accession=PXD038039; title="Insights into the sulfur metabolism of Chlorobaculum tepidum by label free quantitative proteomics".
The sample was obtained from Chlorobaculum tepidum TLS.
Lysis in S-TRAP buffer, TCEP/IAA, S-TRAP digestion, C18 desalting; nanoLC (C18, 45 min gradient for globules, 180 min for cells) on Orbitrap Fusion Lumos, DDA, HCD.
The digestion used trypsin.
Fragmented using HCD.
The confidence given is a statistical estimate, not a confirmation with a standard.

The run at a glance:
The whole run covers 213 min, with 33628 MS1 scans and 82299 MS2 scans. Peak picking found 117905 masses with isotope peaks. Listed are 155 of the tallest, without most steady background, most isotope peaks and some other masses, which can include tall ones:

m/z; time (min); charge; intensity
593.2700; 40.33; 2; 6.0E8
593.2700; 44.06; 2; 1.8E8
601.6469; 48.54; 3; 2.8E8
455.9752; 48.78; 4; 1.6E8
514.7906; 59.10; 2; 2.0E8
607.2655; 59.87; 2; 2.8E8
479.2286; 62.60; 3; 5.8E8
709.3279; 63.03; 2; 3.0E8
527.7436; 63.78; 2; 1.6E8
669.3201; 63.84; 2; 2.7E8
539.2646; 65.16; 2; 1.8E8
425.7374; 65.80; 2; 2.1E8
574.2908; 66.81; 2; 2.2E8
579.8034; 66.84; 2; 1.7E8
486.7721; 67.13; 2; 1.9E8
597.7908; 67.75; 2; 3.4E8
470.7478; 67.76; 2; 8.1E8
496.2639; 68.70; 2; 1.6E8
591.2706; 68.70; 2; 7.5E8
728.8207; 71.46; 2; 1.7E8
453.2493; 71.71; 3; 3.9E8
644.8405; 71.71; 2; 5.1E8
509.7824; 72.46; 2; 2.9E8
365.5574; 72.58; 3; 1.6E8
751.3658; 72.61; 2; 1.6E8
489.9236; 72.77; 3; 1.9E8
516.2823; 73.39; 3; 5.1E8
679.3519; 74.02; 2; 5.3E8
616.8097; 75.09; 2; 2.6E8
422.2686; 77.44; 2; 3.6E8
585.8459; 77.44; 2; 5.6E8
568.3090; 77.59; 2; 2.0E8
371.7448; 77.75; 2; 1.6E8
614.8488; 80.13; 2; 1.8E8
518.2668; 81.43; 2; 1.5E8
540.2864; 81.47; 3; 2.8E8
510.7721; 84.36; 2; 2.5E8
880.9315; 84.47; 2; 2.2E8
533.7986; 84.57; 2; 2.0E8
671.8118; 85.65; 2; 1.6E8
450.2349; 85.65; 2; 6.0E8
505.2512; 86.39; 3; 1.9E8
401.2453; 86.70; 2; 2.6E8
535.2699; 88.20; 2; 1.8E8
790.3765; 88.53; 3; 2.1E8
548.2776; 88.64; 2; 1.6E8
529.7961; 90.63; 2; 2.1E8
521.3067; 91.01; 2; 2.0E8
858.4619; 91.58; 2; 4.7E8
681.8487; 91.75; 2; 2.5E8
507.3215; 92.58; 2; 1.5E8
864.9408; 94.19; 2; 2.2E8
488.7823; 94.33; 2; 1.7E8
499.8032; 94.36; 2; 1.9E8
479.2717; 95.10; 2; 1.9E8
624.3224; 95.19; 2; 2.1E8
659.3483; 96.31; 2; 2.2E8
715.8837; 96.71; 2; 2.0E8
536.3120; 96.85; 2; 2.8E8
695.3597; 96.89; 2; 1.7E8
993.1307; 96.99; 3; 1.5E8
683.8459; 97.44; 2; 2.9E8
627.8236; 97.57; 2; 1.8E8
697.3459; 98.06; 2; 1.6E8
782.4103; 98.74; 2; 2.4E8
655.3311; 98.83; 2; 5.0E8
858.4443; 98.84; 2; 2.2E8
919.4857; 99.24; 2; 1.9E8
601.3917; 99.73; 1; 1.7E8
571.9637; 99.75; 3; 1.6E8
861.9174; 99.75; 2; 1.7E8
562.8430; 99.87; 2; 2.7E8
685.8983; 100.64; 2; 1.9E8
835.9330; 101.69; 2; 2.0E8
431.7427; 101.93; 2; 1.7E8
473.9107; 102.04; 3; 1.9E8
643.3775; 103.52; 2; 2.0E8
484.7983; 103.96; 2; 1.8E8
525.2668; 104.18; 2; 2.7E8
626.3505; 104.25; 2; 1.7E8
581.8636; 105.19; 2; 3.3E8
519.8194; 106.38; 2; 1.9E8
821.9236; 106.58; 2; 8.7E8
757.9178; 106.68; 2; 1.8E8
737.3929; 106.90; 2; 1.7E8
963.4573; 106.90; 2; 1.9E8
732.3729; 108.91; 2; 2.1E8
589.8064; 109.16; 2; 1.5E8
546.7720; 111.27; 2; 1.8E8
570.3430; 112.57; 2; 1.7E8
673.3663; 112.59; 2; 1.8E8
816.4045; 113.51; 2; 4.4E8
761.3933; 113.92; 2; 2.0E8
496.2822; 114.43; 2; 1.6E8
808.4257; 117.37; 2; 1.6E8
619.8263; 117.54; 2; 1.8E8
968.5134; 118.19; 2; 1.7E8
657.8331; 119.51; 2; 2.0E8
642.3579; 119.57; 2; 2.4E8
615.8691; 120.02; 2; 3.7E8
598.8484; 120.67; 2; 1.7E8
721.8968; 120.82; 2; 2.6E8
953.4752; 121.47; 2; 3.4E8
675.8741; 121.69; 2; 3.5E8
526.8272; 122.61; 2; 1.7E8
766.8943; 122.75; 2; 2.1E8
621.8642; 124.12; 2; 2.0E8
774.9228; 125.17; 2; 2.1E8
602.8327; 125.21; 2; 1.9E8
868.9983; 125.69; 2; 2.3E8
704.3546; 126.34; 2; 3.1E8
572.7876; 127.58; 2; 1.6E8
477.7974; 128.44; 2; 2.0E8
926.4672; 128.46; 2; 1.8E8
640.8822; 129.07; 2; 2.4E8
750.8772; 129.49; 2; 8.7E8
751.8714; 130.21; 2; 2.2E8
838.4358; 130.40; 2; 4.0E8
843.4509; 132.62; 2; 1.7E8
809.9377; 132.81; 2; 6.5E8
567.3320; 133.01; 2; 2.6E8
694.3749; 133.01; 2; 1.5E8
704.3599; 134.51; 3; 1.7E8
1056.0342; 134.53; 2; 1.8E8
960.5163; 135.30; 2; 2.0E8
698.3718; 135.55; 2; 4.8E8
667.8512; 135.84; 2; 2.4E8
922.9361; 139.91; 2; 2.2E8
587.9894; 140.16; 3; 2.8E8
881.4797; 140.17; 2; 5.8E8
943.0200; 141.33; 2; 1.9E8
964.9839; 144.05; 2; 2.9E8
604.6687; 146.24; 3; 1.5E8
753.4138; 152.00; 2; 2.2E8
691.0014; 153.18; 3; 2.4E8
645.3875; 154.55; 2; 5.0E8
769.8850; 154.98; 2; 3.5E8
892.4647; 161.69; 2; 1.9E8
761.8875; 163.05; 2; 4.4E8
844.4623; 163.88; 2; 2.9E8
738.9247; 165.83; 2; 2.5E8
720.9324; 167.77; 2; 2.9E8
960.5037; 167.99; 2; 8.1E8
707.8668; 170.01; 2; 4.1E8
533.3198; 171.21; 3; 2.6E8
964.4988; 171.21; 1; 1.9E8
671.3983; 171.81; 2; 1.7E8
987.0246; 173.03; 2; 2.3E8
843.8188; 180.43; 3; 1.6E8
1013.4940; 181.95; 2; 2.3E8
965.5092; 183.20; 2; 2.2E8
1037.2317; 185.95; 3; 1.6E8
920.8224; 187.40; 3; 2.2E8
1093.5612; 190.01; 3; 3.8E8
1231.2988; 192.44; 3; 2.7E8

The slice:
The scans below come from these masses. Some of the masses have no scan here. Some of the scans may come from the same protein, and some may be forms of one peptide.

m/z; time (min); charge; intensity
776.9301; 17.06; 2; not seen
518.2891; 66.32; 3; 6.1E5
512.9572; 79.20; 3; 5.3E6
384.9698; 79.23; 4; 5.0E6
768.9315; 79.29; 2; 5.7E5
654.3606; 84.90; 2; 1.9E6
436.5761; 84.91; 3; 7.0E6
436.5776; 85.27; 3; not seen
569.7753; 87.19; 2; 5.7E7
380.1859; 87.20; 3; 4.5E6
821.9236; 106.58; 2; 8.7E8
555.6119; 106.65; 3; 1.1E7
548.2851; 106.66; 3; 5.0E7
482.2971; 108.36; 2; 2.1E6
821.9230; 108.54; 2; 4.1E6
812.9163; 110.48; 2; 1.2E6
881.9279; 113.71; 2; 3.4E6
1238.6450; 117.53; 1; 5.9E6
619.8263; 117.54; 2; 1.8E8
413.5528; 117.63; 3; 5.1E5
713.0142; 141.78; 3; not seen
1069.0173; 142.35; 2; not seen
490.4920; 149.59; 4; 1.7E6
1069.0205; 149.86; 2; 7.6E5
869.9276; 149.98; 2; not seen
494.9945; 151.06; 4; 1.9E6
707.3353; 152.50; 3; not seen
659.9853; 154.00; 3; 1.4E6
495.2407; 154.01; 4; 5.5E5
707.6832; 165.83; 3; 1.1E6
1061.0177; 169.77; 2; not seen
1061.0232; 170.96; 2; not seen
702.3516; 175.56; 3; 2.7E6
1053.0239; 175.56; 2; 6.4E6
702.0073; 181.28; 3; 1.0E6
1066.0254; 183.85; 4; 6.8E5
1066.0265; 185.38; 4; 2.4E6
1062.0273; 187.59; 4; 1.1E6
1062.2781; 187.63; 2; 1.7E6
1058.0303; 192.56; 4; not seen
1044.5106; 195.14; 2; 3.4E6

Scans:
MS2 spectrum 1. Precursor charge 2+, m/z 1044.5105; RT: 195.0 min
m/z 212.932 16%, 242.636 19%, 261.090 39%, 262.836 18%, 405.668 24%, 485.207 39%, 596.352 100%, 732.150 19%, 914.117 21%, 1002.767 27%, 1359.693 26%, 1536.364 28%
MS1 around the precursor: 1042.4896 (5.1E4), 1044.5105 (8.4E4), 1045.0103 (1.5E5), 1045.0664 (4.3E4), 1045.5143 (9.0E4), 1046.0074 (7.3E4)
Assigned peaks:
ion	m/z
int(ME)	261.09
b4	485.21
y5	596.35
y12	1359.69
Top candidate: [Gln->pyro-Glu]-QIMELMDAVDSYIPQPVR
Match probability: 60%
Other contenders: nothing close

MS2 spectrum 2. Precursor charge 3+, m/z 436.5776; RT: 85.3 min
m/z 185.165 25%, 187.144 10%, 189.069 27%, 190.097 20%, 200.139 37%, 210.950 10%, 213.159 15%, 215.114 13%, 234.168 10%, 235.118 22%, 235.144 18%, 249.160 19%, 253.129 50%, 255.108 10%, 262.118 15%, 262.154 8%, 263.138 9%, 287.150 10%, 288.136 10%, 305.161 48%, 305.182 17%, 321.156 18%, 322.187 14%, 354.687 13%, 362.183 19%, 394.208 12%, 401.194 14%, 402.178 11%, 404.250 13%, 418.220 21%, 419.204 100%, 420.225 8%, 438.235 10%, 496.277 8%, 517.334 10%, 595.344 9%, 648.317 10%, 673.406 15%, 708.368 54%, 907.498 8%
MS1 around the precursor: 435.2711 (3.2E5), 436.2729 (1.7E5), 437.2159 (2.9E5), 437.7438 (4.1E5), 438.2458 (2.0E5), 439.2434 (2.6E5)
Assigned peaks:
ion	m/z
b2	189.07
y2-H2O	235.12
y2	253.13
b3	288.14
y7++	354.69
y7	708.37
y9	907.50
Top candidate: GMVIAKPGSITPH
Match probability: 75%
Other contenders: nothing close

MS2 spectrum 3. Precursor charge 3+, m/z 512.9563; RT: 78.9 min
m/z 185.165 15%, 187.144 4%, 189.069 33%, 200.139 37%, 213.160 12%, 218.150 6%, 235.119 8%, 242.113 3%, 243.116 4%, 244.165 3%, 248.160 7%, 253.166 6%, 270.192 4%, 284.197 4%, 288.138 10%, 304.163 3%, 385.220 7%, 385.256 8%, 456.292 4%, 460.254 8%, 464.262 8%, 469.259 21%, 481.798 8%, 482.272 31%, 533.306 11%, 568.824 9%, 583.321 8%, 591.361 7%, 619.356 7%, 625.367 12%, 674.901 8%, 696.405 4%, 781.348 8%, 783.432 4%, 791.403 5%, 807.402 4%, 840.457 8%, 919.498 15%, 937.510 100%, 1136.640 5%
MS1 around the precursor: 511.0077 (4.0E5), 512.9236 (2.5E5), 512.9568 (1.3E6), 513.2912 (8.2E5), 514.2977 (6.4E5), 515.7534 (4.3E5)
Assigned peaks:
ion	m/z
int(VI-CO)	185.17
b2	189.07
int(AK)	200.14
int(VI)	213.16
int(PH)	235.12
int(PGS)	242.11
y2	248.16
int(VIA)	284.20
b3	288.14
y3	385.22
y9-H2O++	460.25
y4-H2O	464.26
y9++	469.26
y4	482.27
y10++	533.31
y11++	568.82
y5	583.32
y12++	625.37
y13++	674.90
y6	696.41
y7	783.43
y8	840.46
y9-H2O	919.50
y9	937.51
y11	1136.64
Top candidate: GMVIAKPGSITPHTK
Match probability: 99%
Other contenders: nothing close

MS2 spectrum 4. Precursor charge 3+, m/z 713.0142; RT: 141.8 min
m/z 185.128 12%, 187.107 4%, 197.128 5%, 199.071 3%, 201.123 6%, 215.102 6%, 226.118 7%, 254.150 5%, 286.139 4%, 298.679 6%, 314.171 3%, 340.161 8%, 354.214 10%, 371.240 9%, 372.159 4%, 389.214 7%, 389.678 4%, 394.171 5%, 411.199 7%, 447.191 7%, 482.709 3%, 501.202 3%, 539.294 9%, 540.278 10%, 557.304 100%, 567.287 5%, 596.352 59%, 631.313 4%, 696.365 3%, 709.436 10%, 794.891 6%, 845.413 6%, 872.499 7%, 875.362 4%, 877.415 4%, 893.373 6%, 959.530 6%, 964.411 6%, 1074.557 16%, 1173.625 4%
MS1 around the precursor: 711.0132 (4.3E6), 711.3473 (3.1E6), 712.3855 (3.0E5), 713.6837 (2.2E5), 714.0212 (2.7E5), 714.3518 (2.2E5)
Assigned peaks:
ion	m/z
int(DAV)	286.14
y5++	298.68
y3-NH3	354.21
y3	371.24
b3-NH3	372.16
int(LM[Oxidation]DA)	447.19
b4-NH3	501.20
y5	596.35
b5	631.31
y6	709.44
y7	872.50
b7-H2O	875.36
b7	893.37
y8	959.53
b8	964.41
y9	1074.56
y10	1173.63
Top candidate: QIM[Oxidation]ELM[Oxidation]DAVDSYIPQPVR
Match probability: 99%
Other contenders: nothing close

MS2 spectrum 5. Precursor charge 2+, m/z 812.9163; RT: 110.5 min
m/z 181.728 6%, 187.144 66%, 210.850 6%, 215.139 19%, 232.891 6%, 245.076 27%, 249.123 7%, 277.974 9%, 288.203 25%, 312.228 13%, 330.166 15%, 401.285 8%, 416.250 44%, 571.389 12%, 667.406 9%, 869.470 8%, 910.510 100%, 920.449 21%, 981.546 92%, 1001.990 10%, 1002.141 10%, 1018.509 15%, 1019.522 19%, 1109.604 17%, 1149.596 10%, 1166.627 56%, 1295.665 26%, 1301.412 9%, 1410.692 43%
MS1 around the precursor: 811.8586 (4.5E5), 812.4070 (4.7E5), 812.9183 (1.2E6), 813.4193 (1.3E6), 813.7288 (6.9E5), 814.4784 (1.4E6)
Assigned peaks:
ion	m/z
a2	187.14
b2	215.14
int(DE)	245.08
y2	288.20
b3	330.17
y3	401.29
y5	571.39
y9	910.51
y10	981.55
y11	1109.60
y12-NH3	1149.60
y12	1166.63
y13	1295.67
y14	1410.69
Top candidate: TLDEGQAGD[Dehydrated]NAGLLLR
Match probability: 85%
Other contenders: nothing close

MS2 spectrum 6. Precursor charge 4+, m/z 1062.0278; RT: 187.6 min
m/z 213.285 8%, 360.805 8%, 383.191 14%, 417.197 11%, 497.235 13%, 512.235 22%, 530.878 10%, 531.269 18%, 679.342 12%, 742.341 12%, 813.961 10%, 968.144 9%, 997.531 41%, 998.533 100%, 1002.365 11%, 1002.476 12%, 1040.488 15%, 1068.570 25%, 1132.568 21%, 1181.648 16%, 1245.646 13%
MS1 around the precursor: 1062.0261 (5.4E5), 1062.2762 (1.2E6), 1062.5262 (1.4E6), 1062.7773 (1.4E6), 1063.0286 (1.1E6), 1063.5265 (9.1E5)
Assigned peaks:
ion	m/z
b4	417.20
y9++	531.27
y9-CH4SO	997.53
y10-CH4SO	1068.57
y10	1132.57
y11-CH4SO	1181.65
y11	1245.65
Top candidate: TTDVTGSVTLPEGVEMVMPGDNLSIDVELIAPIAM[Oxidation]EESLR
Match probability: 60%
Other contenders: nothing close

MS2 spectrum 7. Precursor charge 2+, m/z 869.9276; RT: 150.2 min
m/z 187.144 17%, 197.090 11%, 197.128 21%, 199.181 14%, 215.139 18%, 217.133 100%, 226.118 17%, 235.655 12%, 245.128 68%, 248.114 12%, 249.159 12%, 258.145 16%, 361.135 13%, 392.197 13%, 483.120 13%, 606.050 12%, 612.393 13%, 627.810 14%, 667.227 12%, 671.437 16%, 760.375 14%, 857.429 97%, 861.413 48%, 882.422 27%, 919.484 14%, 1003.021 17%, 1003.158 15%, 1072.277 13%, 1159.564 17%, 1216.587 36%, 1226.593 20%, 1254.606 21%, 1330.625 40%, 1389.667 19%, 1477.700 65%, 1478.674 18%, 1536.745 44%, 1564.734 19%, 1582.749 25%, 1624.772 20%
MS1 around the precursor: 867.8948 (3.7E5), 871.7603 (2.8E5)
Assigned peaks:
ion	m/z
a2	217.13
int(PQ)	226.12
b2	245.13
b3	392.20
b10++	627.81
y5	760.38
y6	857.43
parent-NH3++	861.41
b7	882.42
y8-NH3	1159.56
y9-NH3	1216.59
b10	1254.61
y10-NH3	1330.63
y11-NH3	1477.70
a12	1536.75
b12	1564.73
y12-NH3	1624.77
Top candidate: PFFNGYRPQFYFR
Match probability: 99%
Other contenders: nothing close

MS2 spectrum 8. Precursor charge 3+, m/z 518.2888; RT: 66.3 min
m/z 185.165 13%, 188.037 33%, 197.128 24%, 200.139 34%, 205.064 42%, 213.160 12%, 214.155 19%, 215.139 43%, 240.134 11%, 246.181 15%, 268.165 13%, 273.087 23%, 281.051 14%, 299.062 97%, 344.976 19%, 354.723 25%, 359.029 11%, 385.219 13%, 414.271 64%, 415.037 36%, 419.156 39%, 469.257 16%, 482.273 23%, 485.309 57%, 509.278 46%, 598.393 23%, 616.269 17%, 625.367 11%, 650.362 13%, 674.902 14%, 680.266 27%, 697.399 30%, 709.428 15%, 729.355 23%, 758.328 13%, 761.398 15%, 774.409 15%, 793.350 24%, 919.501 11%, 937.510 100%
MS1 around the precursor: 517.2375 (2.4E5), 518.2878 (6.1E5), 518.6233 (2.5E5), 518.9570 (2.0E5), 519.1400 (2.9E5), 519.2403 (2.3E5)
Against scan 3, the neutral mass is about 16.00 Da heavier. Shared peaks include scan 3's y3, y4, y9, y9++, y12++ and y13++. Shifted by that mass: that scan's b2 to 205.06.
Assigned peaks:
ion	m/z
b2	205.06
b3-CH4SO	240.13
y3	385.22
y9++	469.26
y4	482.27
y12++	625.37
y13++	674.90
y9-H2O	919.50
y9	937.51
Top candidate: GM[Oxidation]VIAKPGSITPHTK
Match probability: 90%
Other contenders: nothing close

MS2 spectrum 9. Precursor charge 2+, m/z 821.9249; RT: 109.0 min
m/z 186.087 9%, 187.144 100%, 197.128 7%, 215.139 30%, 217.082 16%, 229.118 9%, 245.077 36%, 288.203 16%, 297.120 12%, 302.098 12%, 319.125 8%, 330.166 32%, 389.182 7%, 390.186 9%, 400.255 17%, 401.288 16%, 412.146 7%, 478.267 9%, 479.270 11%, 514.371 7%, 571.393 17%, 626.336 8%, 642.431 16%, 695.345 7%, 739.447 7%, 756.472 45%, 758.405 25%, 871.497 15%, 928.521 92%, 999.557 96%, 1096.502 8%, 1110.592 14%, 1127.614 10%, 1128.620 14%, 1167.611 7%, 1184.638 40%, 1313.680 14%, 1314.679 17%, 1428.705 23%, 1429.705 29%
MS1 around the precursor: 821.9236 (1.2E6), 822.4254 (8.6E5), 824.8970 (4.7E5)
Compared with scan 5, this peptide measures about 18.02 Da heavier. Recurring here: that scan's b2, b3, y2, y3 and y5. Moved by the same mass: scan 5's y9 to 928.52, y10 to 999.56, y11 to 1127.61, y12 to 1184.64, y13 to 1313.68.
Assigned peaks:
ion	m/z
int(GQ)	186.09
a2	187.14
b2-H2O	197.13
b2	215.14
int(DE-CO)	217.08
int(LD)	229.12
int(DE)	245.08
y2	288.20
int(DEG)	302.10
b3	330.17
y3	401.29
y4	514.37
y5	571.39
y6	642.43
y7-NH3	739.45
y7	756.47
y8	871.50
y9	928.52
y10	999.56
y11-NH3	1110.59
y11	1127.61
y11 M+1	1128.62
y12-NH3	1167.61
y12	1184.64
y13	1313.68
y13 M+1	1314.68
y14	1428.71
y14 M+1	1429.71
Top candidate: TLDEGQAGDNAGLLLR
Match probability: 99%
Other contenders: nothing close

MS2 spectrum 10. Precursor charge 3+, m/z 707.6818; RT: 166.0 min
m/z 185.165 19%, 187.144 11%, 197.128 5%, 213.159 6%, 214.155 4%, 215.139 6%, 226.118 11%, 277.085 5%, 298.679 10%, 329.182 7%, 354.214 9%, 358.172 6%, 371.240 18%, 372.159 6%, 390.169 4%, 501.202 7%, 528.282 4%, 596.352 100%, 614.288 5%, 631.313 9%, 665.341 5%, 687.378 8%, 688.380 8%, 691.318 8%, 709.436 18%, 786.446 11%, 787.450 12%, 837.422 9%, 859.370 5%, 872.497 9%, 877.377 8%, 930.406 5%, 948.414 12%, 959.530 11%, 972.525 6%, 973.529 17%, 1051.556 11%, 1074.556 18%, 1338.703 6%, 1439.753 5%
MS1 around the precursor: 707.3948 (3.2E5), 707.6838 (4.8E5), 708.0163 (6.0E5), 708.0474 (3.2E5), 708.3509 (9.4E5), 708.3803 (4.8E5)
Compared with scan 4, the neutral mass is about 16.00 Da lighter. The peaks in common include scan 4's b5, y3, y5, y5++, y6, y7, y8 and y9. Shifted by that mass: scan 4's b7 to 877.38, b8 to 948.41.
Assigned peaks:
ion	m/z
int(PV)	197.13
a2	214.16
int(PQ)	226.12
int(M[Oxidation]E)	277.09
y5++	298.68
y3-NH3	354.21
y3	371.24
b3-NH3	372.16
int(IM[Oxidation]E)	390.17
b4-NH3	501.20
y5	596.35
b5-NH3	614.29
b5	631.31
y6	709.44
b7-H2O	859.37
y7	872.50
b7	877.38
b8-H2O	930.41
b8	948.41
y8	959.53
y9	1074.56
Top candidate: QIM[Oxidation]ELMDAVDSYIPQPVR
Match probability: 99%
Other contenders: nothing close
Apparently also in the isolation window: TLNLWVVADNLR, 2+, precursor 707.40. Ions: b2 215.14, b3 329.18, y6 687.38, y7 786.45, y8 972.53

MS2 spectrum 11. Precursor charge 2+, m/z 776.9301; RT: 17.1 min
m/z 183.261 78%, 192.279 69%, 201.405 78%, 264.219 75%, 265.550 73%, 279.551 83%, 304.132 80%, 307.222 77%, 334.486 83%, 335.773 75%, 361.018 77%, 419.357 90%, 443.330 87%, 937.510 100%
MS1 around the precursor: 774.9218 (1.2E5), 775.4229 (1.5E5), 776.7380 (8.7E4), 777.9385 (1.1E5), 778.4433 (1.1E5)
Assigned peaks:
ion	m/z
b3	304.13
y9	937.51
Top candidate: GM[Oxidation]VIAKPGSITPHTK
Match probability: 60%
Other contenders: nothing close

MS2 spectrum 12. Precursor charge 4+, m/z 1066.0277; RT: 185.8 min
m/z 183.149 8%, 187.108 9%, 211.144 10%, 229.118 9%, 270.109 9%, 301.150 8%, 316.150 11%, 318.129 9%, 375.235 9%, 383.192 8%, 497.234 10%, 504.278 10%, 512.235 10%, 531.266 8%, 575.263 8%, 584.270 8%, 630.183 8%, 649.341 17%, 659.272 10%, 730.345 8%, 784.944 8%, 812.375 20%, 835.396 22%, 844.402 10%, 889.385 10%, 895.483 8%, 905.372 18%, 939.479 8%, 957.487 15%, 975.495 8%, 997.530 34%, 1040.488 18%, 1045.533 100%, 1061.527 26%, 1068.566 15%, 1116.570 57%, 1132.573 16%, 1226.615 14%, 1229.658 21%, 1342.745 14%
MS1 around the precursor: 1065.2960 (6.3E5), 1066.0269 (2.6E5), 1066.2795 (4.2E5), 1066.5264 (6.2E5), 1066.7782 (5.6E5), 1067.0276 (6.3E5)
Assigned peaks:
ion	m/z
int(LP-CO)	183.15
int(SV)	187.11
int(LP)	211.14
int(VE)	229.12
int(PGD)	270.11
int(TDV)	316.15
b3	318.13
y3	375.24
int(PEGV)	383.19
int(PGDNL)	497.23
y4	504.28
int(PEGVE)	512.24
b6	575.26
int(PGDNLS)	584.27
int(PEGVEM[Oxidation])	659.27
y7	835.40
b9-H2O	844.40
b10-H2O	957.49
b10	975.50
y9	1045.53
parent-H2O++++	1061.53
y10	1116.57
y11	1229.66
y12	1342.75
Top candidate: TTDVTGSVTLPEGVEM[Oxidation]VM[Oxidation]PGDNLSIDVELIAPIAMEESLR
Match probability: 90%
Other contenders: nothing close

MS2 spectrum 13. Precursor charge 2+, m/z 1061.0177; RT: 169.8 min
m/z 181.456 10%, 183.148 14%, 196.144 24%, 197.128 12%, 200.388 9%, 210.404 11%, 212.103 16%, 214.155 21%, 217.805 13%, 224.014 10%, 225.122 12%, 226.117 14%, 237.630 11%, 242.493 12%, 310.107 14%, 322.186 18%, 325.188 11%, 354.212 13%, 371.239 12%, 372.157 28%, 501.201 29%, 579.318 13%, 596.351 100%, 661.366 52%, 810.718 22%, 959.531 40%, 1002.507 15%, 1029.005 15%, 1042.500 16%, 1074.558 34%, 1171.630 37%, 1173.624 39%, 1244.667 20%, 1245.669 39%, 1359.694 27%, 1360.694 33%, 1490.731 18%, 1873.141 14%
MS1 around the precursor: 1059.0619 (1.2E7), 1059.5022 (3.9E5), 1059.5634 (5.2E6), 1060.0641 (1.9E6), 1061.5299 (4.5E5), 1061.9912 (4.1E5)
Same neutral mass as scan 10, at another charge, but 4 min later. The peaks in common include scan 10's y3, y5, y8 and y9.
Assigned peaks:
ion	m/z
int(PV)	197.13
a2	214.16
b2-NH3	225.12
int(PQ)	226.12
b3-CH4SO	325.19
y3-NH3	354.21
y3	371.24
b3-NH3	372.16
b4-NH3	501.20
y5	596.35
y8	959.53
y9	1074.56
y10	1173.62
y11	1244.67
y12	1359.69
y12 M+1	1360.69
y13	1490.73
Top candidate: QIM[Oxidation]ELMDAVDSYIPQPVR
Match probability: 90%
Other contenders: nothing close

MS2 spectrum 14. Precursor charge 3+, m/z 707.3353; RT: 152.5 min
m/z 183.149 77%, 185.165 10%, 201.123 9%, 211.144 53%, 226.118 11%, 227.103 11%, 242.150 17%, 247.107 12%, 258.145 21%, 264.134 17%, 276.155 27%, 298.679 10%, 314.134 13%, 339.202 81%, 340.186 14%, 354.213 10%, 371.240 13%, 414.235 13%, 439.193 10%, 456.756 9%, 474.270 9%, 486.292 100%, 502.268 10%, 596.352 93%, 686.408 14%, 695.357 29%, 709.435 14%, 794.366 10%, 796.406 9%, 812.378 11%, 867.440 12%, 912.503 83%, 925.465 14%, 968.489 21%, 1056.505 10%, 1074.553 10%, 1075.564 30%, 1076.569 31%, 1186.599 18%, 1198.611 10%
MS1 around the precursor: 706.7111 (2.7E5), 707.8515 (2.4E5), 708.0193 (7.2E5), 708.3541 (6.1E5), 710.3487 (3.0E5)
Against scan 13, the neutral mass is about 1.04 Da lighter. Recurring here: scan 13's y3, y5 and y9.
Assigned peaks:
ion	m/z
y5++	298.68
y3-NH3	354.21
y3	371.24
y5	596.35
y6	709.44
y9	1074.55
Top candidate: [Gln->pyro-Glu]-QIM[Oxidation]ELM[Oxidation]DAVDSYIPQPVR
Match probability: 60%
Other contenders: nothing close

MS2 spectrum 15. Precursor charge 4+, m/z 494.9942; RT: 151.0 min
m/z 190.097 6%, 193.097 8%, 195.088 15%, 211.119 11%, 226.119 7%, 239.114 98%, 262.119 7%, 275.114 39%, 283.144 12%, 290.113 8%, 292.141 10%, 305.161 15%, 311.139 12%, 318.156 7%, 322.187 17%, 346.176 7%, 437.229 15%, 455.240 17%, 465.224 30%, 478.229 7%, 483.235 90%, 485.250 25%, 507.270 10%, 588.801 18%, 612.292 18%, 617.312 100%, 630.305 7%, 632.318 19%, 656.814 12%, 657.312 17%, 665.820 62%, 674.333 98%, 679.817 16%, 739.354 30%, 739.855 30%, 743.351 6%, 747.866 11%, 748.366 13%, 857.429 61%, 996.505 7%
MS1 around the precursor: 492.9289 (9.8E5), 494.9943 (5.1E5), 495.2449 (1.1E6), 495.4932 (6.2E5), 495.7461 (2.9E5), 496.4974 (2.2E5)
Relative to scan 7, the neutral mass is about 238.11 Da heavier. Recurring here: that scan's y6. Shifted by that mass: that scan's b2 to 483.24 (b4 here), b3 to 630.31 (b5 here).
Assigned peaks:
ion	m/z
a2	211.12
int(PQ)	226.12
b2	239.11
int(FN)	262.12
int(FY-CO)	283.14
y2-NH3	305.16
int(FY)	311.14
b3-H2O	318.16
y2	322.19
int(TPF)	346.18
a4	455.24
b4-H2O	465.22
b4	483.24
y3	485.25
y7++	507.27
y8++	588.80
b5-H2O	612.29
y9++	617.31
b5	630.31
y4	632.32
y10-NH3++	665.82
y10++	674.33
y11-NH3++	739.35
y11-NH3++ M+1	739.86
y5-NH3	743.35
y11++	747.87
y11++ M+1	748.37
y6	857.43
y7-NH3	996.51
Top candidate: HTPFFNGYRPQFYFR
Match probability: 99%
Other contenders: nothing close

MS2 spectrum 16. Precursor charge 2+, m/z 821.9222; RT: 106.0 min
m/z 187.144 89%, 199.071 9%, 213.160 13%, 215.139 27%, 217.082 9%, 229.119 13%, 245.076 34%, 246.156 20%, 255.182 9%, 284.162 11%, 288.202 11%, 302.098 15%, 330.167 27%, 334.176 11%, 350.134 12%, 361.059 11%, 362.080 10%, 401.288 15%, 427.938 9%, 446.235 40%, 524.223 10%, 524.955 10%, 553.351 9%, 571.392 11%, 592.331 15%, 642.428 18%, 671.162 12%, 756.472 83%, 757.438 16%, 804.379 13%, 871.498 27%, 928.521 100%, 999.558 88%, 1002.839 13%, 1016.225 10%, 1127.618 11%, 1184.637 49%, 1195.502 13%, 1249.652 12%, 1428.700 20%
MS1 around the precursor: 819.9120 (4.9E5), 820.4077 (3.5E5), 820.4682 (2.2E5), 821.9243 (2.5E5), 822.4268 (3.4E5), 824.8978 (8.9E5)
Same precursor as scan 9, but 3 min earlier. Shared peaks include that scan's y6, y7, y8, y9, y10, y11, y12 and y14.
Assigned peaks:
ion	m/z
a2	187.14
b2	215.14
int(DE-CO)	217.08
int(LD)	229.12
int(DE)	245.08
y2	288.20
int(DEG)	302.10
b3	330.17
y3	401.29
y5	571.39
y6	642.43
y7	756.47
y8	871.50
y9	928.52
y10	999.56
y11	1127.62
y12	1184.64
y14	1428.70
Top candidate: TLDEGQAGDNAGLLLR
Match probability: 99%
Other contenders: nothing close

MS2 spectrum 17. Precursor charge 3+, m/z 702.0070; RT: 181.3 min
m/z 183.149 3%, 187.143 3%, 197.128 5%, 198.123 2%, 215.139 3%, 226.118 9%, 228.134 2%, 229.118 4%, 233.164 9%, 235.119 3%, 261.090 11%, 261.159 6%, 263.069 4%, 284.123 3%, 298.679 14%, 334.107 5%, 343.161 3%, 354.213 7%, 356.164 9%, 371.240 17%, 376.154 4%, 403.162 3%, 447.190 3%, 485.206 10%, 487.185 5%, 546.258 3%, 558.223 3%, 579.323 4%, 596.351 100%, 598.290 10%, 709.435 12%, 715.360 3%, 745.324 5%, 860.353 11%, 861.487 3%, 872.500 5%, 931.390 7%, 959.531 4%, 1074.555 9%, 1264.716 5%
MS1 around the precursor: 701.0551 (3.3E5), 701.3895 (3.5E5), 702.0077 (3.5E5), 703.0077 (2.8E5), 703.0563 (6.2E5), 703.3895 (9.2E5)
Against scan 13, this peptide measures about 17.02 Da lighter. Shared peaks include scan 13's y3, y5, y8 and y9.
Assigned peaks:
ion	m/z
a2	197.13
int(PQ-CO)	198.12
int(PQ)	226.12
int(ME)	261.09
int(M[Oxidation]D)	263.07
y5++	298.68
int(M[Oxidation]DA)	334.11
y3-NH3	354.21
b3	356.16
y3	371.24
int(LM[Oxidation]D)	376.15
int(LM[Oxidation]DA)	447.19
b4	485.21
y5-NH3	579.32
y5	596.35
b5	598.29
y6	709.44
b6	745.32
b7	860.35
y7	872.50
b8	931.39
y8	959.53
y9	1074.56
Top candidate: [Gln->pyro-Glu]-QIMELM[Oxidation]DAVDSYIPQPVR
Match probability: 99%
Other contenders: nothing close

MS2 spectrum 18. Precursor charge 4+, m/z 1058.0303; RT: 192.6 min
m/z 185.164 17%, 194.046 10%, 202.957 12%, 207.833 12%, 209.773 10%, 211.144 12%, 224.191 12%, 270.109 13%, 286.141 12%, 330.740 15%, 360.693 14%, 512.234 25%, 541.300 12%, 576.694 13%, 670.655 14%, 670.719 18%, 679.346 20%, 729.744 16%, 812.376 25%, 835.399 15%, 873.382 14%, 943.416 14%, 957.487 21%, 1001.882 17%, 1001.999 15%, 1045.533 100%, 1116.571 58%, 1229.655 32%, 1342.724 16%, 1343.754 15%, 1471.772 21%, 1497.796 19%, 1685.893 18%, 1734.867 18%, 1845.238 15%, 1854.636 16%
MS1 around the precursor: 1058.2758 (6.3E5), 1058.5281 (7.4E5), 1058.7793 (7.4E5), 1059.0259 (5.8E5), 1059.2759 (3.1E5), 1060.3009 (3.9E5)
Compared with scan 12, this peptide measures about 31.99 Da lighter. The peaks in common include that scan's y7, y9, y10 and y11.
Assigned peaks:
ion	m/z
int(LP)	211.14
int(PGD)	270.11
int(EGV)	286.14
int(PEGVE)	512.23
y7	835.40
b10-H2O	957.49
y9	1045.53
y10	1116.57
y11	1229.66
y13	1471.77
y32++	1734.87
Top candidate: TTDVTGSVTLPEGVEMVMPGDNLSIDVELIAPIAMEESLR
Match probability: 60%
Other contenders: nothing close

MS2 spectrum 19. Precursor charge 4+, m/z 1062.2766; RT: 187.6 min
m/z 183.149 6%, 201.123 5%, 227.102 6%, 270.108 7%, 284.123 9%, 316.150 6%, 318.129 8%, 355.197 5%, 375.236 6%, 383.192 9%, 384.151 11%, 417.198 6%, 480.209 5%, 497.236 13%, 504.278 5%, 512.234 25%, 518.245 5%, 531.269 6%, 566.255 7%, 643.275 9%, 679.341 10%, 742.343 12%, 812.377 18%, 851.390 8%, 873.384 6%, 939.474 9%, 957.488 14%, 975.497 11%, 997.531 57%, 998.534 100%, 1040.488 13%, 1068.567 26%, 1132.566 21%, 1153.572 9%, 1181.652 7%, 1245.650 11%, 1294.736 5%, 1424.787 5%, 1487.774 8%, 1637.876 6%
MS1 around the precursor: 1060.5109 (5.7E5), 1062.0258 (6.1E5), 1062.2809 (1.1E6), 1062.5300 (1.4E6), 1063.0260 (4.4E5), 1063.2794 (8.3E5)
Assigned peaks:
ion	m/z
int(PGD)	270.11
int(PEG)	284.12
int(TDV)	316.15
b3	318.13
y3	375.24
int(PEGV)	383.19
int(PGDN)	384.15
b4	417.20
int(PGDNL)	497.24
y4	504.28
int(PEGVE)	512.23
b5	518.25
y9++	531.27
int(PEGVEM)	643.28
y7	851.39
b10-H2O	957.49
b10	975.50
y9-CH4SO	997.53
y9-CH4SO M+1	998.53
y10-CH4SO	1068.57
y10	1132.57
y11-CH4SO	1181.65
y11	1245.65
y12-CH4SO	1294.74
y13	1487.77
y15-CH4SO	1637.88
Top candidate: TTDVTGSVTLPEGVEMVMPGDNLSIDVELIAPIAM[Oxidation]EESLR as its M+1 isotope
Match probability: 85%
Other contenders: TTDVTGSVTLPEGVEMVMPGDN[Deamidated]LSIDVELIAPIAM[Oxidation]EESLR 5%
The 1 Da shift has two readings: isotope or deamidation.

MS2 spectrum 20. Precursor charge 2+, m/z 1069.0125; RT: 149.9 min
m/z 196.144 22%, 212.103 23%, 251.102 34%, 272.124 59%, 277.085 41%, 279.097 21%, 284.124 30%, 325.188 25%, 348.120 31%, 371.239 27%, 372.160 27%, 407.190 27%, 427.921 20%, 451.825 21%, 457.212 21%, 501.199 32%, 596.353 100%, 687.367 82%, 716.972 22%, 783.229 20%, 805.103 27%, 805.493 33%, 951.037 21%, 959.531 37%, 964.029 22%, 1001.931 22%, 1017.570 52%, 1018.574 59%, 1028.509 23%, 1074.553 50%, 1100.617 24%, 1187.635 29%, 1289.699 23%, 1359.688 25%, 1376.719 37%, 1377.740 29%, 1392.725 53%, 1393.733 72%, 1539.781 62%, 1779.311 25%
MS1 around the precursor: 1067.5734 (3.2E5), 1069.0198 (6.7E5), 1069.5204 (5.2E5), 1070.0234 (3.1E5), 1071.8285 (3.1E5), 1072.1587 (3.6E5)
The same neutral mass as scan 4, at another charge, but 8 min later. Recurring here: that scan's y3, y5, y8 and y9.
Assigned peaks:
ion	m/z
b3-CH4SO	325.19
y3	371.24
b3-NH3	372.16
b4-NH3	501.20
y5	596.35
y8	959.53
y9	1074.55
y12	1359.69
Top candidate: QIM[Oxidation]ELM[Oxidation]DAVDSYIPQPVR
Match probability: 90%
Other contenders: nothing close

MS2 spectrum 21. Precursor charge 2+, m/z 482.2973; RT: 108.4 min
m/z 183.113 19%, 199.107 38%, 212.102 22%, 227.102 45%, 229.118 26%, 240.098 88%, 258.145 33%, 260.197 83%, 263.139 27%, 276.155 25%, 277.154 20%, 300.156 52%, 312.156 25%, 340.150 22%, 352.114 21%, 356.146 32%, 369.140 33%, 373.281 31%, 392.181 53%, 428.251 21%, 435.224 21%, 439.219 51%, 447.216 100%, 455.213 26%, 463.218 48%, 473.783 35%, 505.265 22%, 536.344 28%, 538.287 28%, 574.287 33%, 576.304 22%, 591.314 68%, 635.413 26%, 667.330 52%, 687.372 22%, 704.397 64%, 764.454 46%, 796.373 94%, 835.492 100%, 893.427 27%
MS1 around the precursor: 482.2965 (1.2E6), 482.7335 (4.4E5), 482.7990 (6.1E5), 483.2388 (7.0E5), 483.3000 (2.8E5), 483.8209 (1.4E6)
Assigned peaks:
ion	m/z
b2-NH3	183.11
y2	260.20
int(AEV)	300.16
b3-NH3	312.16
y3	373.28
int(EVY)	392.18
b4	428.25
int(AEVY)	463.22
parent-NH3++	473.78
int(EVYI)	505.27
y4	536.34
b5-NH3	574.29
b5	591.31
y5	635.41
b6-NH3	687.37
b6	704.40
y6	764.45
y7	835.49
Top candidate: KAEVYILK
Match probability: 99%
Other contenders: nothing close

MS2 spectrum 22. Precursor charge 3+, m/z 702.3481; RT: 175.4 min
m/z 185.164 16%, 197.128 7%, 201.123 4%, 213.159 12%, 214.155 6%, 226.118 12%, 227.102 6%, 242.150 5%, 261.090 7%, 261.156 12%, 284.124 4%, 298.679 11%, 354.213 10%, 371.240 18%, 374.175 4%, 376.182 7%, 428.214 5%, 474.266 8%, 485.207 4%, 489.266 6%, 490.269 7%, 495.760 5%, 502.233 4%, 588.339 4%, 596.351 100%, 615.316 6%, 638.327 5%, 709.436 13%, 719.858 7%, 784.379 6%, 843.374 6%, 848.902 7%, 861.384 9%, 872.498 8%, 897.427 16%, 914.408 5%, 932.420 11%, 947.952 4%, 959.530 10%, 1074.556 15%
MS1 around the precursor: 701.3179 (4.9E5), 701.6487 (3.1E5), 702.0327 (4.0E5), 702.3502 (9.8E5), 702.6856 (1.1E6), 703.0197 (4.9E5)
Compared with scan 13, the neutral mass is about 16.00 Da lighter. The peaks in common include scan 13's y3, y5, y8 and y9.
Assigned peaks:
ion	m/z
int(PV)	197.13
a2	214.16
int(PQ)	226.12
b2	242.15
int(ME)	261.09
y5++	298.68
y3-NH3	354.21
y3	371.24
int(IME)	374.18
b4-NH3	485.21
b4	502.23
y5	596.35
b5	615.32
y6	709.44
b7-H2O	843.37
b7	861.38
y7	872.50
b8-H2O	914.41
b8	932.42
y8	959.53
y9	1074.56
Top candidate: QIMELMDAVDSYIPQPVR
Match probability: 90%
Other contenders: nothing close

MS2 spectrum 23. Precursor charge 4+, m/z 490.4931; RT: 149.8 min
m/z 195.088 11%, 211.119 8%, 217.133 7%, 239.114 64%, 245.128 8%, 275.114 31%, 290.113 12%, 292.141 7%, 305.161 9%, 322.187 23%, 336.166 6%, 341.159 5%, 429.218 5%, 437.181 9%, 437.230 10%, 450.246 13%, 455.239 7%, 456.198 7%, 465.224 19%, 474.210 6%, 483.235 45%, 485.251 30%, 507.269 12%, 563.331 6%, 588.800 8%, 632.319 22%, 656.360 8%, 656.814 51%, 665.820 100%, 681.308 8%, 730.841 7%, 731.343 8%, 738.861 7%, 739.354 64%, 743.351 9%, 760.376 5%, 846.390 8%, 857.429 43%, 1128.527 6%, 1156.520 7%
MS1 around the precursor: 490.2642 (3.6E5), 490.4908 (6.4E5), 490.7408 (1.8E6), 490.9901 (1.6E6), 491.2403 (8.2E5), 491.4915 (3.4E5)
Assigned peaks: -
Top candidate: not identified

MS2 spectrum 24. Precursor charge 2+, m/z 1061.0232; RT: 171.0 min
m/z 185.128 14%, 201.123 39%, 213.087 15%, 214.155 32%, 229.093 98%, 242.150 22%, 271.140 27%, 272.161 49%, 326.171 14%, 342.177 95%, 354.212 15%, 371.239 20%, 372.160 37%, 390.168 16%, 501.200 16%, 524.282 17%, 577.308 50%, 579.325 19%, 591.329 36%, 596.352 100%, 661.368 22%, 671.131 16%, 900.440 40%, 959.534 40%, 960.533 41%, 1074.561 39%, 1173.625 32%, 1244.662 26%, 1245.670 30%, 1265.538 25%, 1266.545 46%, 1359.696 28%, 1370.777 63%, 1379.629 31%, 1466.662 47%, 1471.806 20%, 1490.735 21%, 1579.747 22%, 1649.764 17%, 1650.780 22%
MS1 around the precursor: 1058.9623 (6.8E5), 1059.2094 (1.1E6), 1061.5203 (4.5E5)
The same neutral mass as scan 10, in a different charge state, but 5 min later. Recurring here: that scan's y3, y5, y8 and y9.
Assigned peaks:
ion	m/z
a2	214.16
b2	242.15
y3-NH3	354.21
y3	371.24
b3-NH3	372.16
int(IM[Oxidation]E)	390.17
b4-NH3	501.20
y5-NH3	579.33
y5	596.35
y8	959.53
y8 M+1	960.53
y9	1074.56
y10	1173.63
y11	1244.66
y11 M+1	1245.67
y12	1359.70
y13	1490.74
Top candidate: QIM[Oxidation]ELMDAVDSYIPQPVR
Match probability: 99%
Other contenders: nothing close

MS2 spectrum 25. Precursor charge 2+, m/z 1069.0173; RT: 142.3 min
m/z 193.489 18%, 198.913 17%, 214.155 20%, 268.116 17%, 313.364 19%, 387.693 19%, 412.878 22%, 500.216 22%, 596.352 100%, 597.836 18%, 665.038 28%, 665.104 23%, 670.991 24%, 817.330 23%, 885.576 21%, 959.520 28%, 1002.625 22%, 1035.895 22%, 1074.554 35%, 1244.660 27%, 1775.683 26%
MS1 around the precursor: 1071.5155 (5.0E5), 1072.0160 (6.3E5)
The same neutral mass as scan 4, at another charge. Shared peaks include scan 4's y5, y8 and y9.
Assigned peaks:
ion	m/z
a2	214.16
b4-H2O	500.22
y5	596.35
y8	959.52
y9	1074.55
y11	1244.66
Top candidate: QIM[Oxidation]ELM[Oxidation]DAVDSYIPQPVR
Match probability: 60%
Other contenders: nothing close

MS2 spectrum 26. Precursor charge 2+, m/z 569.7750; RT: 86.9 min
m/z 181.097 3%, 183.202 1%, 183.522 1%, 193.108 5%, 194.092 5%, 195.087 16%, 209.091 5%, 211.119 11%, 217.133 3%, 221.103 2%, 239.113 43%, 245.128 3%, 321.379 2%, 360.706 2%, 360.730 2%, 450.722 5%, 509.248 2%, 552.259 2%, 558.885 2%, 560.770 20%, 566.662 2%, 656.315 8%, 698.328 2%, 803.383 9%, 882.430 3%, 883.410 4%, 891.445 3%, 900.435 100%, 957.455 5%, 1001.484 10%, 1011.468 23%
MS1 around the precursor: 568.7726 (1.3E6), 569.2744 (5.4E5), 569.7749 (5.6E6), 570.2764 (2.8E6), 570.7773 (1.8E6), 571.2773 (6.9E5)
Assigned peaks:
ion	m/z
a2	211.12
int(PF-CO)	217.13
b2-H2O	221.10
b2	239.11
int(PF)	245.13
y7++	450.72
y4	509.25
parent-H2O++	560.77
y5	656.32
y6	803.38
y7-NH3	883.41
y7	900.44
y8	1001.48
Top candidate: HTPFFNGYR
Match probability: 99%
Other contenders: nothing close

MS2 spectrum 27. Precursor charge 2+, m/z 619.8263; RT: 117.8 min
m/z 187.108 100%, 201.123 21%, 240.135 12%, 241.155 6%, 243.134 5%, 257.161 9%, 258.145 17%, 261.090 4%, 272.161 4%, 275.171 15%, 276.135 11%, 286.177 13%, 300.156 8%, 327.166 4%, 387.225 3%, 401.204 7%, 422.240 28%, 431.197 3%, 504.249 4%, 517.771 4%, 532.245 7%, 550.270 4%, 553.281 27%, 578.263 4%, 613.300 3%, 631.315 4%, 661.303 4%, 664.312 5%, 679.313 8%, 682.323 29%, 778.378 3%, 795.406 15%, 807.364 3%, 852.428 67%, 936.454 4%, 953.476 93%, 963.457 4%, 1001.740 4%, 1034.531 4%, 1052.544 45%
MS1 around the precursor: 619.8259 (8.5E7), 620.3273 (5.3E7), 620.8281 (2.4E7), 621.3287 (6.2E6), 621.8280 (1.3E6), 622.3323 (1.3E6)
Assigned peaks:
ion	m/z
b2	187.11
int(VT)	201.12
int(IE)	243.13
y2-H2O	257.16
y2-NH3	258.15
int(EM)	261.09
int(TGI)	272.16
y2	275.17
int(FQ)	276.14
b3	286.18
int(GIE)	300.16
b4	387.23
int(TGIE)	401.20
y3	422.24
int(GIEM)	431.20
y9-H2O++	517.77
y4	553.28
y5-H2O	664.31
y5	682.32
y6-NH3	778.38
y6	795.41
y7	852.43
y8-NH3	936.45
y8	953.48
y9-H2O	1034.53
y9	1052.54
Top candidate: SVVTGIEMFQK
Match probability: 99%
Other contenders: nothing close

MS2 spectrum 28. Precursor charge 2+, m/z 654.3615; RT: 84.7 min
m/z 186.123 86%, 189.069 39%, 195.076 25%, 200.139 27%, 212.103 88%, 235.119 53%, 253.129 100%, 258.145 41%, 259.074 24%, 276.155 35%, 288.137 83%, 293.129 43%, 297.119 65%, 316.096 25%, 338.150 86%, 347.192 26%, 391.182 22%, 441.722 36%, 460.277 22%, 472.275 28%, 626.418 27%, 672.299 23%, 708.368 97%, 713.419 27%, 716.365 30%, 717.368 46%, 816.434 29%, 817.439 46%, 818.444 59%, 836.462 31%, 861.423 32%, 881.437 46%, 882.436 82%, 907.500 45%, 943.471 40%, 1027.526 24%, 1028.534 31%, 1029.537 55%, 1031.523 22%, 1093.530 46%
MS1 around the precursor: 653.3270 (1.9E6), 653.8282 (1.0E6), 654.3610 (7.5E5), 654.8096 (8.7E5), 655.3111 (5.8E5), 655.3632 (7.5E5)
Compared with scan 3, this peptide measures about 229.14 Da lighter. Recurring here: that scan's b2 and b3. Moved by the same mass: scan 3's y4 to 253.13 (y2 here), y9 to 708.37 (y7 here), y11 to 907.50 (y9 here).
Assigned peaks:
ion	m/z
b2	189.07
y2-H2O	235.12
y2	253.13
int(GSI)	258.15
b3	288.14
y7	708.37
y8-H2O	818.44
y8	836.46
y9	907.50
Top candidate: GMVIAKPGSITPH
Match probability: 99%
Other contenders: nothing close

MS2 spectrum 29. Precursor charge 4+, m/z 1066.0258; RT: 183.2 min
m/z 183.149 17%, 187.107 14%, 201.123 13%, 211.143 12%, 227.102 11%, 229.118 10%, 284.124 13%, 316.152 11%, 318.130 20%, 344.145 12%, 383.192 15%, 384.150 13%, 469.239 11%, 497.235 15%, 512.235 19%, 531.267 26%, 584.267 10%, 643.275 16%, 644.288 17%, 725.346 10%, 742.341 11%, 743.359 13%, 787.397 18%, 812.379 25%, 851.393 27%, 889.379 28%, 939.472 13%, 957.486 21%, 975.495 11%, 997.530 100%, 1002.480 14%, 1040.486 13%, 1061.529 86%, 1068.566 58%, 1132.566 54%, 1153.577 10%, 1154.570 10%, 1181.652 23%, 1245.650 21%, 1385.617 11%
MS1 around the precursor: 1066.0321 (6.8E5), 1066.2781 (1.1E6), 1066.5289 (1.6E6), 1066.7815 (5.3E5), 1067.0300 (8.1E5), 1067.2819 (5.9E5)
Assigned peaks:
ion	m/z
int(PEG)	284.12
int(TDV)	316.15
b3	318.13
int(DVE)	344.15
int(PEGV)	383.19
int(PGDN)	384.15
int(PGDNL)	497.24
int(PEGVE)	512.24
y9++	531.27
int(PGDNLS)	584.27
b7-H2O	644.29
b8-H2O	743.36
y7-CH4SO	787.40
y7	851.39
b10-H2O	957.49
b10	975.50
y9-CH4SO	997.53
y9	1061.53
y10-CH4SO	1068.57
y10	1132.57
y11-CH4SO	1181.65
y11	1245.65
Top candidate: TTDVTGSVTLPEGVEM[Oxidation]VMPGDNLSIDVELIAPIAM[Oxidation]EESLR
Match probability: 30%
Other contenders: TTDVTGSVTLPEGVEMVM[Oxidation]PGDNLSIDVELIAPIAM[Oxidation]EESLR 30%
Too few site-determining ions to place the modification firmly.

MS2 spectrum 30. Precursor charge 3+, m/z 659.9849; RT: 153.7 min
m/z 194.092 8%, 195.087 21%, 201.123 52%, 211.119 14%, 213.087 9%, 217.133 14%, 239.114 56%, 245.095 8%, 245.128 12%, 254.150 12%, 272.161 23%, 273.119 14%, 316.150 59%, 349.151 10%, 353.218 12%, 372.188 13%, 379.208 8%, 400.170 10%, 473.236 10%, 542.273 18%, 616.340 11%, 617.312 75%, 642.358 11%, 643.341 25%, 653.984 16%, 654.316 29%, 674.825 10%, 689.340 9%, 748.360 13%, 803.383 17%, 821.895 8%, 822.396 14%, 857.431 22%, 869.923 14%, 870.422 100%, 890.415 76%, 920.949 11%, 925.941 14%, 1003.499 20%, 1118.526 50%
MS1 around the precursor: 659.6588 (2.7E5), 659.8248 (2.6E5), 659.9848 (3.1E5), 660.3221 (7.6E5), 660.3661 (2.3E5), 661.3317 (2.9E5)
Relative to scan 15, the neutral mass is about 0.99 Da heavier. The peaks in common include scan 15's b2, y6 and y9++. Shifted by that mass, divided by the ion's charge: that scan's y10++ to 674.83, y11++ to 748.36.
Assigned peaks:
ion	m/z
a2	211.12
b2	239.11
y9++	617.31
parent-H2O+++	653.98
parent-H2O+++ M+1	654.32
y10++	674.83
y11++	748.36
y12++	821.90
y12++ M+1	822.40
y6	857.43
y13++	870.42
y14++	920.95
Top candidate: HTPFFN[Deamidated]GYRPQFYFR
Match probability: 99%
Other contenders: nothing close

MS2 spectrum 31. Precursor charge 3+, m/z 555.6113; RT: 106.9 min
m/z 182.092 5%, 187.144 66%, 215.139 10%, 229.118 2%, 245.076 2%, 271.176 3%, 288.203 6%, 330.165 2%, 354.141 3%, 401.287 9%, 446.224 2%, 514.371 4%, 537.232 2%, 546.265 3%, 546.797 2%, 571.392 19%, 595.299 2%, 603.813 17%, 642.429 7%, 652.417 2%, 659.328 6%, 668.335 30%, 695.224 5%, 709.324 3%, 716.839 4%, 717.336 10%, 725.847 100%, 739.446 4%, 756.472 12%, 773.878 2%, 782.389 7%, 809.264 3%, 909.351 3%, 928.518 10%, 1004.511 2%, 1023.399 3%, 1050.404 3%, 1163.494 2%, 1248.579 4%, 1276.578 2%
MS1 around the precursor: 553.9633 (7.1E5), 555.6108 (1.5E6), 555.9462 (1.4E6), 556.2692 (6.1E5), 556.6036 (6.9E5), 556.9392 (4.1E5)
Against scan 9, this peptide measures about 21.98 Da heavier. The peaks in common include that scan's b2, b3, y2, y3, y4, y5, y6 and y7.
Assigned peaks:
ion	m/z
a2	187.14
b2	215.14
int(LD)	229.12
int(DE)	245.08
y2-NH3	271.18
y2	288.20
b3	330.17
y3	401.29
y4	514.37
y5	571.39
y12-NH3++	595.30
y12++	603.81
y6	642.43
y13-H2O++	659.33
y13++	668.34
y14-H2O++	716.84
y14-NH3++	717.34
y14++	725.85
y7-NH3	739.45
y7	756.47
y15-NH3++	773.88
y15++	782.39
b9	909.35
y10-NH3	1004.51
b10	1023.40
Top candidate: TLDEGQAGDNAGLLLR plus a sodium ion in place of a proton (+21.982 Da), site not determined
Match probability: 90%
Other contenders: nothing close

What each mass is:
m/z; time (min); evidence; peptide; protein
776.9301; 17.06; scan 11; GM[Oxidation]VIAKPGSITPHTK (uncertain); tuf, if the peptide is right
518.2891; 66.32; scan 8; GM[Oxidation]VIAKPGSITPHTK; tuf
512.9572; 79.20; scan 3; GMVIAKPGSITPHTK; tuf
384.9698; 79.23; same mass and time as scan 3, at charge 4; GMVIAKPGSITPHTK; tuf
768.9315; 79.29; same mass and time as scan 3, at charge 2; GMVIAKPGSITPHTK; tuf
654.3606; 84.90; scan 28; GMVIAKPGSITPH; tuf
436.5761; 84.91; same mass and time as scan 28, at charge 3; GMVIAKPGSITPH; tuf
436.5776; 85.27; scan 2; GMVIAKPGSITPH (uncertain); tuf, if the peptide is right
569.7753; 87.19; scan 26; HTPFFNGYR; tuf
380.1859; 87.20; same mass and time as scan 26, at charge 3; HTPFFNGYR; tuf
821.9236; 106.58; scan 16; TLDEGQAGDNAGLLLR; tuf
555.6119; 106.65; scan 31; TLDEGQAGDNAGLLLR plus a sodium ion in place of a proton (+21.982 Da), site not determined; tuf
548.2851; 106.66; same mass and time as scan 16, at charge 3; TLDEGQAGDNAGLLLR; tuf
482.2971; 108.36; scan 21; KAEVYILK; tuf
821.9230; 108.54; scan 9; TLDEGQAGDNAGLLLR; tuf
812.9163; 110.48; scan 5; TLDEGQAGD[Dehydrated]NAGLLLR; tuf
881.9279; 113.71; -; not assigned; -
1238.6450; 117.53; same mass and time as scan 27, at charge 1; SVVTGIEMFQK; tuf
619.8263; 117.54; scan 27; SVVTGIEMFQK; tuf
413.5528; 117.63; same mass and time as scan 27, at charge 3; SVVTGIEMFQK; tuf
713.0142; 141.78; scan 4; QIM[Oxidation]ELM[Oxidation]DAVDSYIPQPVR; tuf
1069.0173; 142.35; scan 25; QIM[Oxidation]ELM[Oxidation]DAVDSYIPQPVR (uncertain); tuf, if the peptide is right
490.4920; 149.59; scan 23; not assigned; -
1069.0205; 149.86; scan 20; QIM[Oxidation]ELM[Oxidation]DAVDSYIPQPVR; tuf
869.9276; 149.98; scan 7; PFFNGYRPQFYFR; tuf
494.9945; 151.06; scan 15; HTPFFNGYRPQFYFR; tuf
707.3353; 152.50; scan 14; [Gln->pyro-Glu]-QIM[Oxidation]ELM[Oxidation]DAVDSYIPQPVR (uncertain); tuf, if the peptide is right
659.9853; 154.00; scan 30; HTPFFN[Deamidated]GYRPQFYFR; tuf
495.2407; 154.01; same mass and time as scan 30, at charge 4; HTPFFN[Deamidated]GYRPQFYFR; tuf
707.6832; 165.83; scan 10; QIM[Oxidation]ELMDAVDSYIPQPVR; tuf
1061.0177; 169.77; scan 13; QIM[Oxidation]ELMDAVDSYIPQPVR; tuf
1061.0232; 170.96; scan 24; QIM[Oxidation]ELMDAVDSYIPQPVR; tuf
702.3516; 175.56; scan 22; QIMELMDAVDSYIPQPVR; tuf
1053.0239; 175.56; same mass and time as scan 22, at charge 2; QIMELMDAVDSYIPQPVR; tuf
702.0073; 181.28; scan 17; [Gln->pyro-Glu]-QIMELM[Oxidation]DAVDSYIPQPVR; tuf
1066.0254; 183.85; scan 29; TTDVTGSVTLPEGVEM[Oxidation]VMPGDNLSIDVELIAPIAM[Oxidation]EESLR (only a guess); tuf, if the peptide is right
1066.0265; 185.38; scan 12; TTDVTGSVTLPEGVEM[Oxidation]VM[Oxidation]PGDNLSIDVELIAPIAMEESLR; tuf
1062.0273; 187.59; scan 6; TTDVTGSVTLPEGVEMVMPGDNLSIDVELIAPIAM[Oxidation]EESLR (uncertain); tuf, if the peptide is right
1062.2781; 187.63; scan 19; TTDVTGSVTLPEGVEMVMPGDNLSIDVELIAPIAM[Oxidation]EESLR as its M+1 isotope; tuf
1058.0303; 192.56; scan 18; TTDVTGSVTLPEGVEMVMPGDNLSIDVELIAPIAMEESLR (uncertain); tuf, if the peptide is right
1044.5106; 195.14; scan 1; [Gln->pyro-Glu]-QIMELMDAVDSYIPQPVR (uncertain); tuf, if the peptide is right

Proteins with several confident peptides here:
- Scans 3, 4, 5, 7, 8, 9, 10, 12, 13, 15, 16, 17, 19, 20, 21, 22, 24, 26, 27, 28, 30 and 31: 10 peptides of Elongation factor Tu (tuf, Q8KAH0). These scans cover residues 187-204, 253-279, 289-303, 305-312 and 319-373 of its 393 residues. Scans 1, 2, 6, 11, 14, 18, 25 and 29 may belong here too.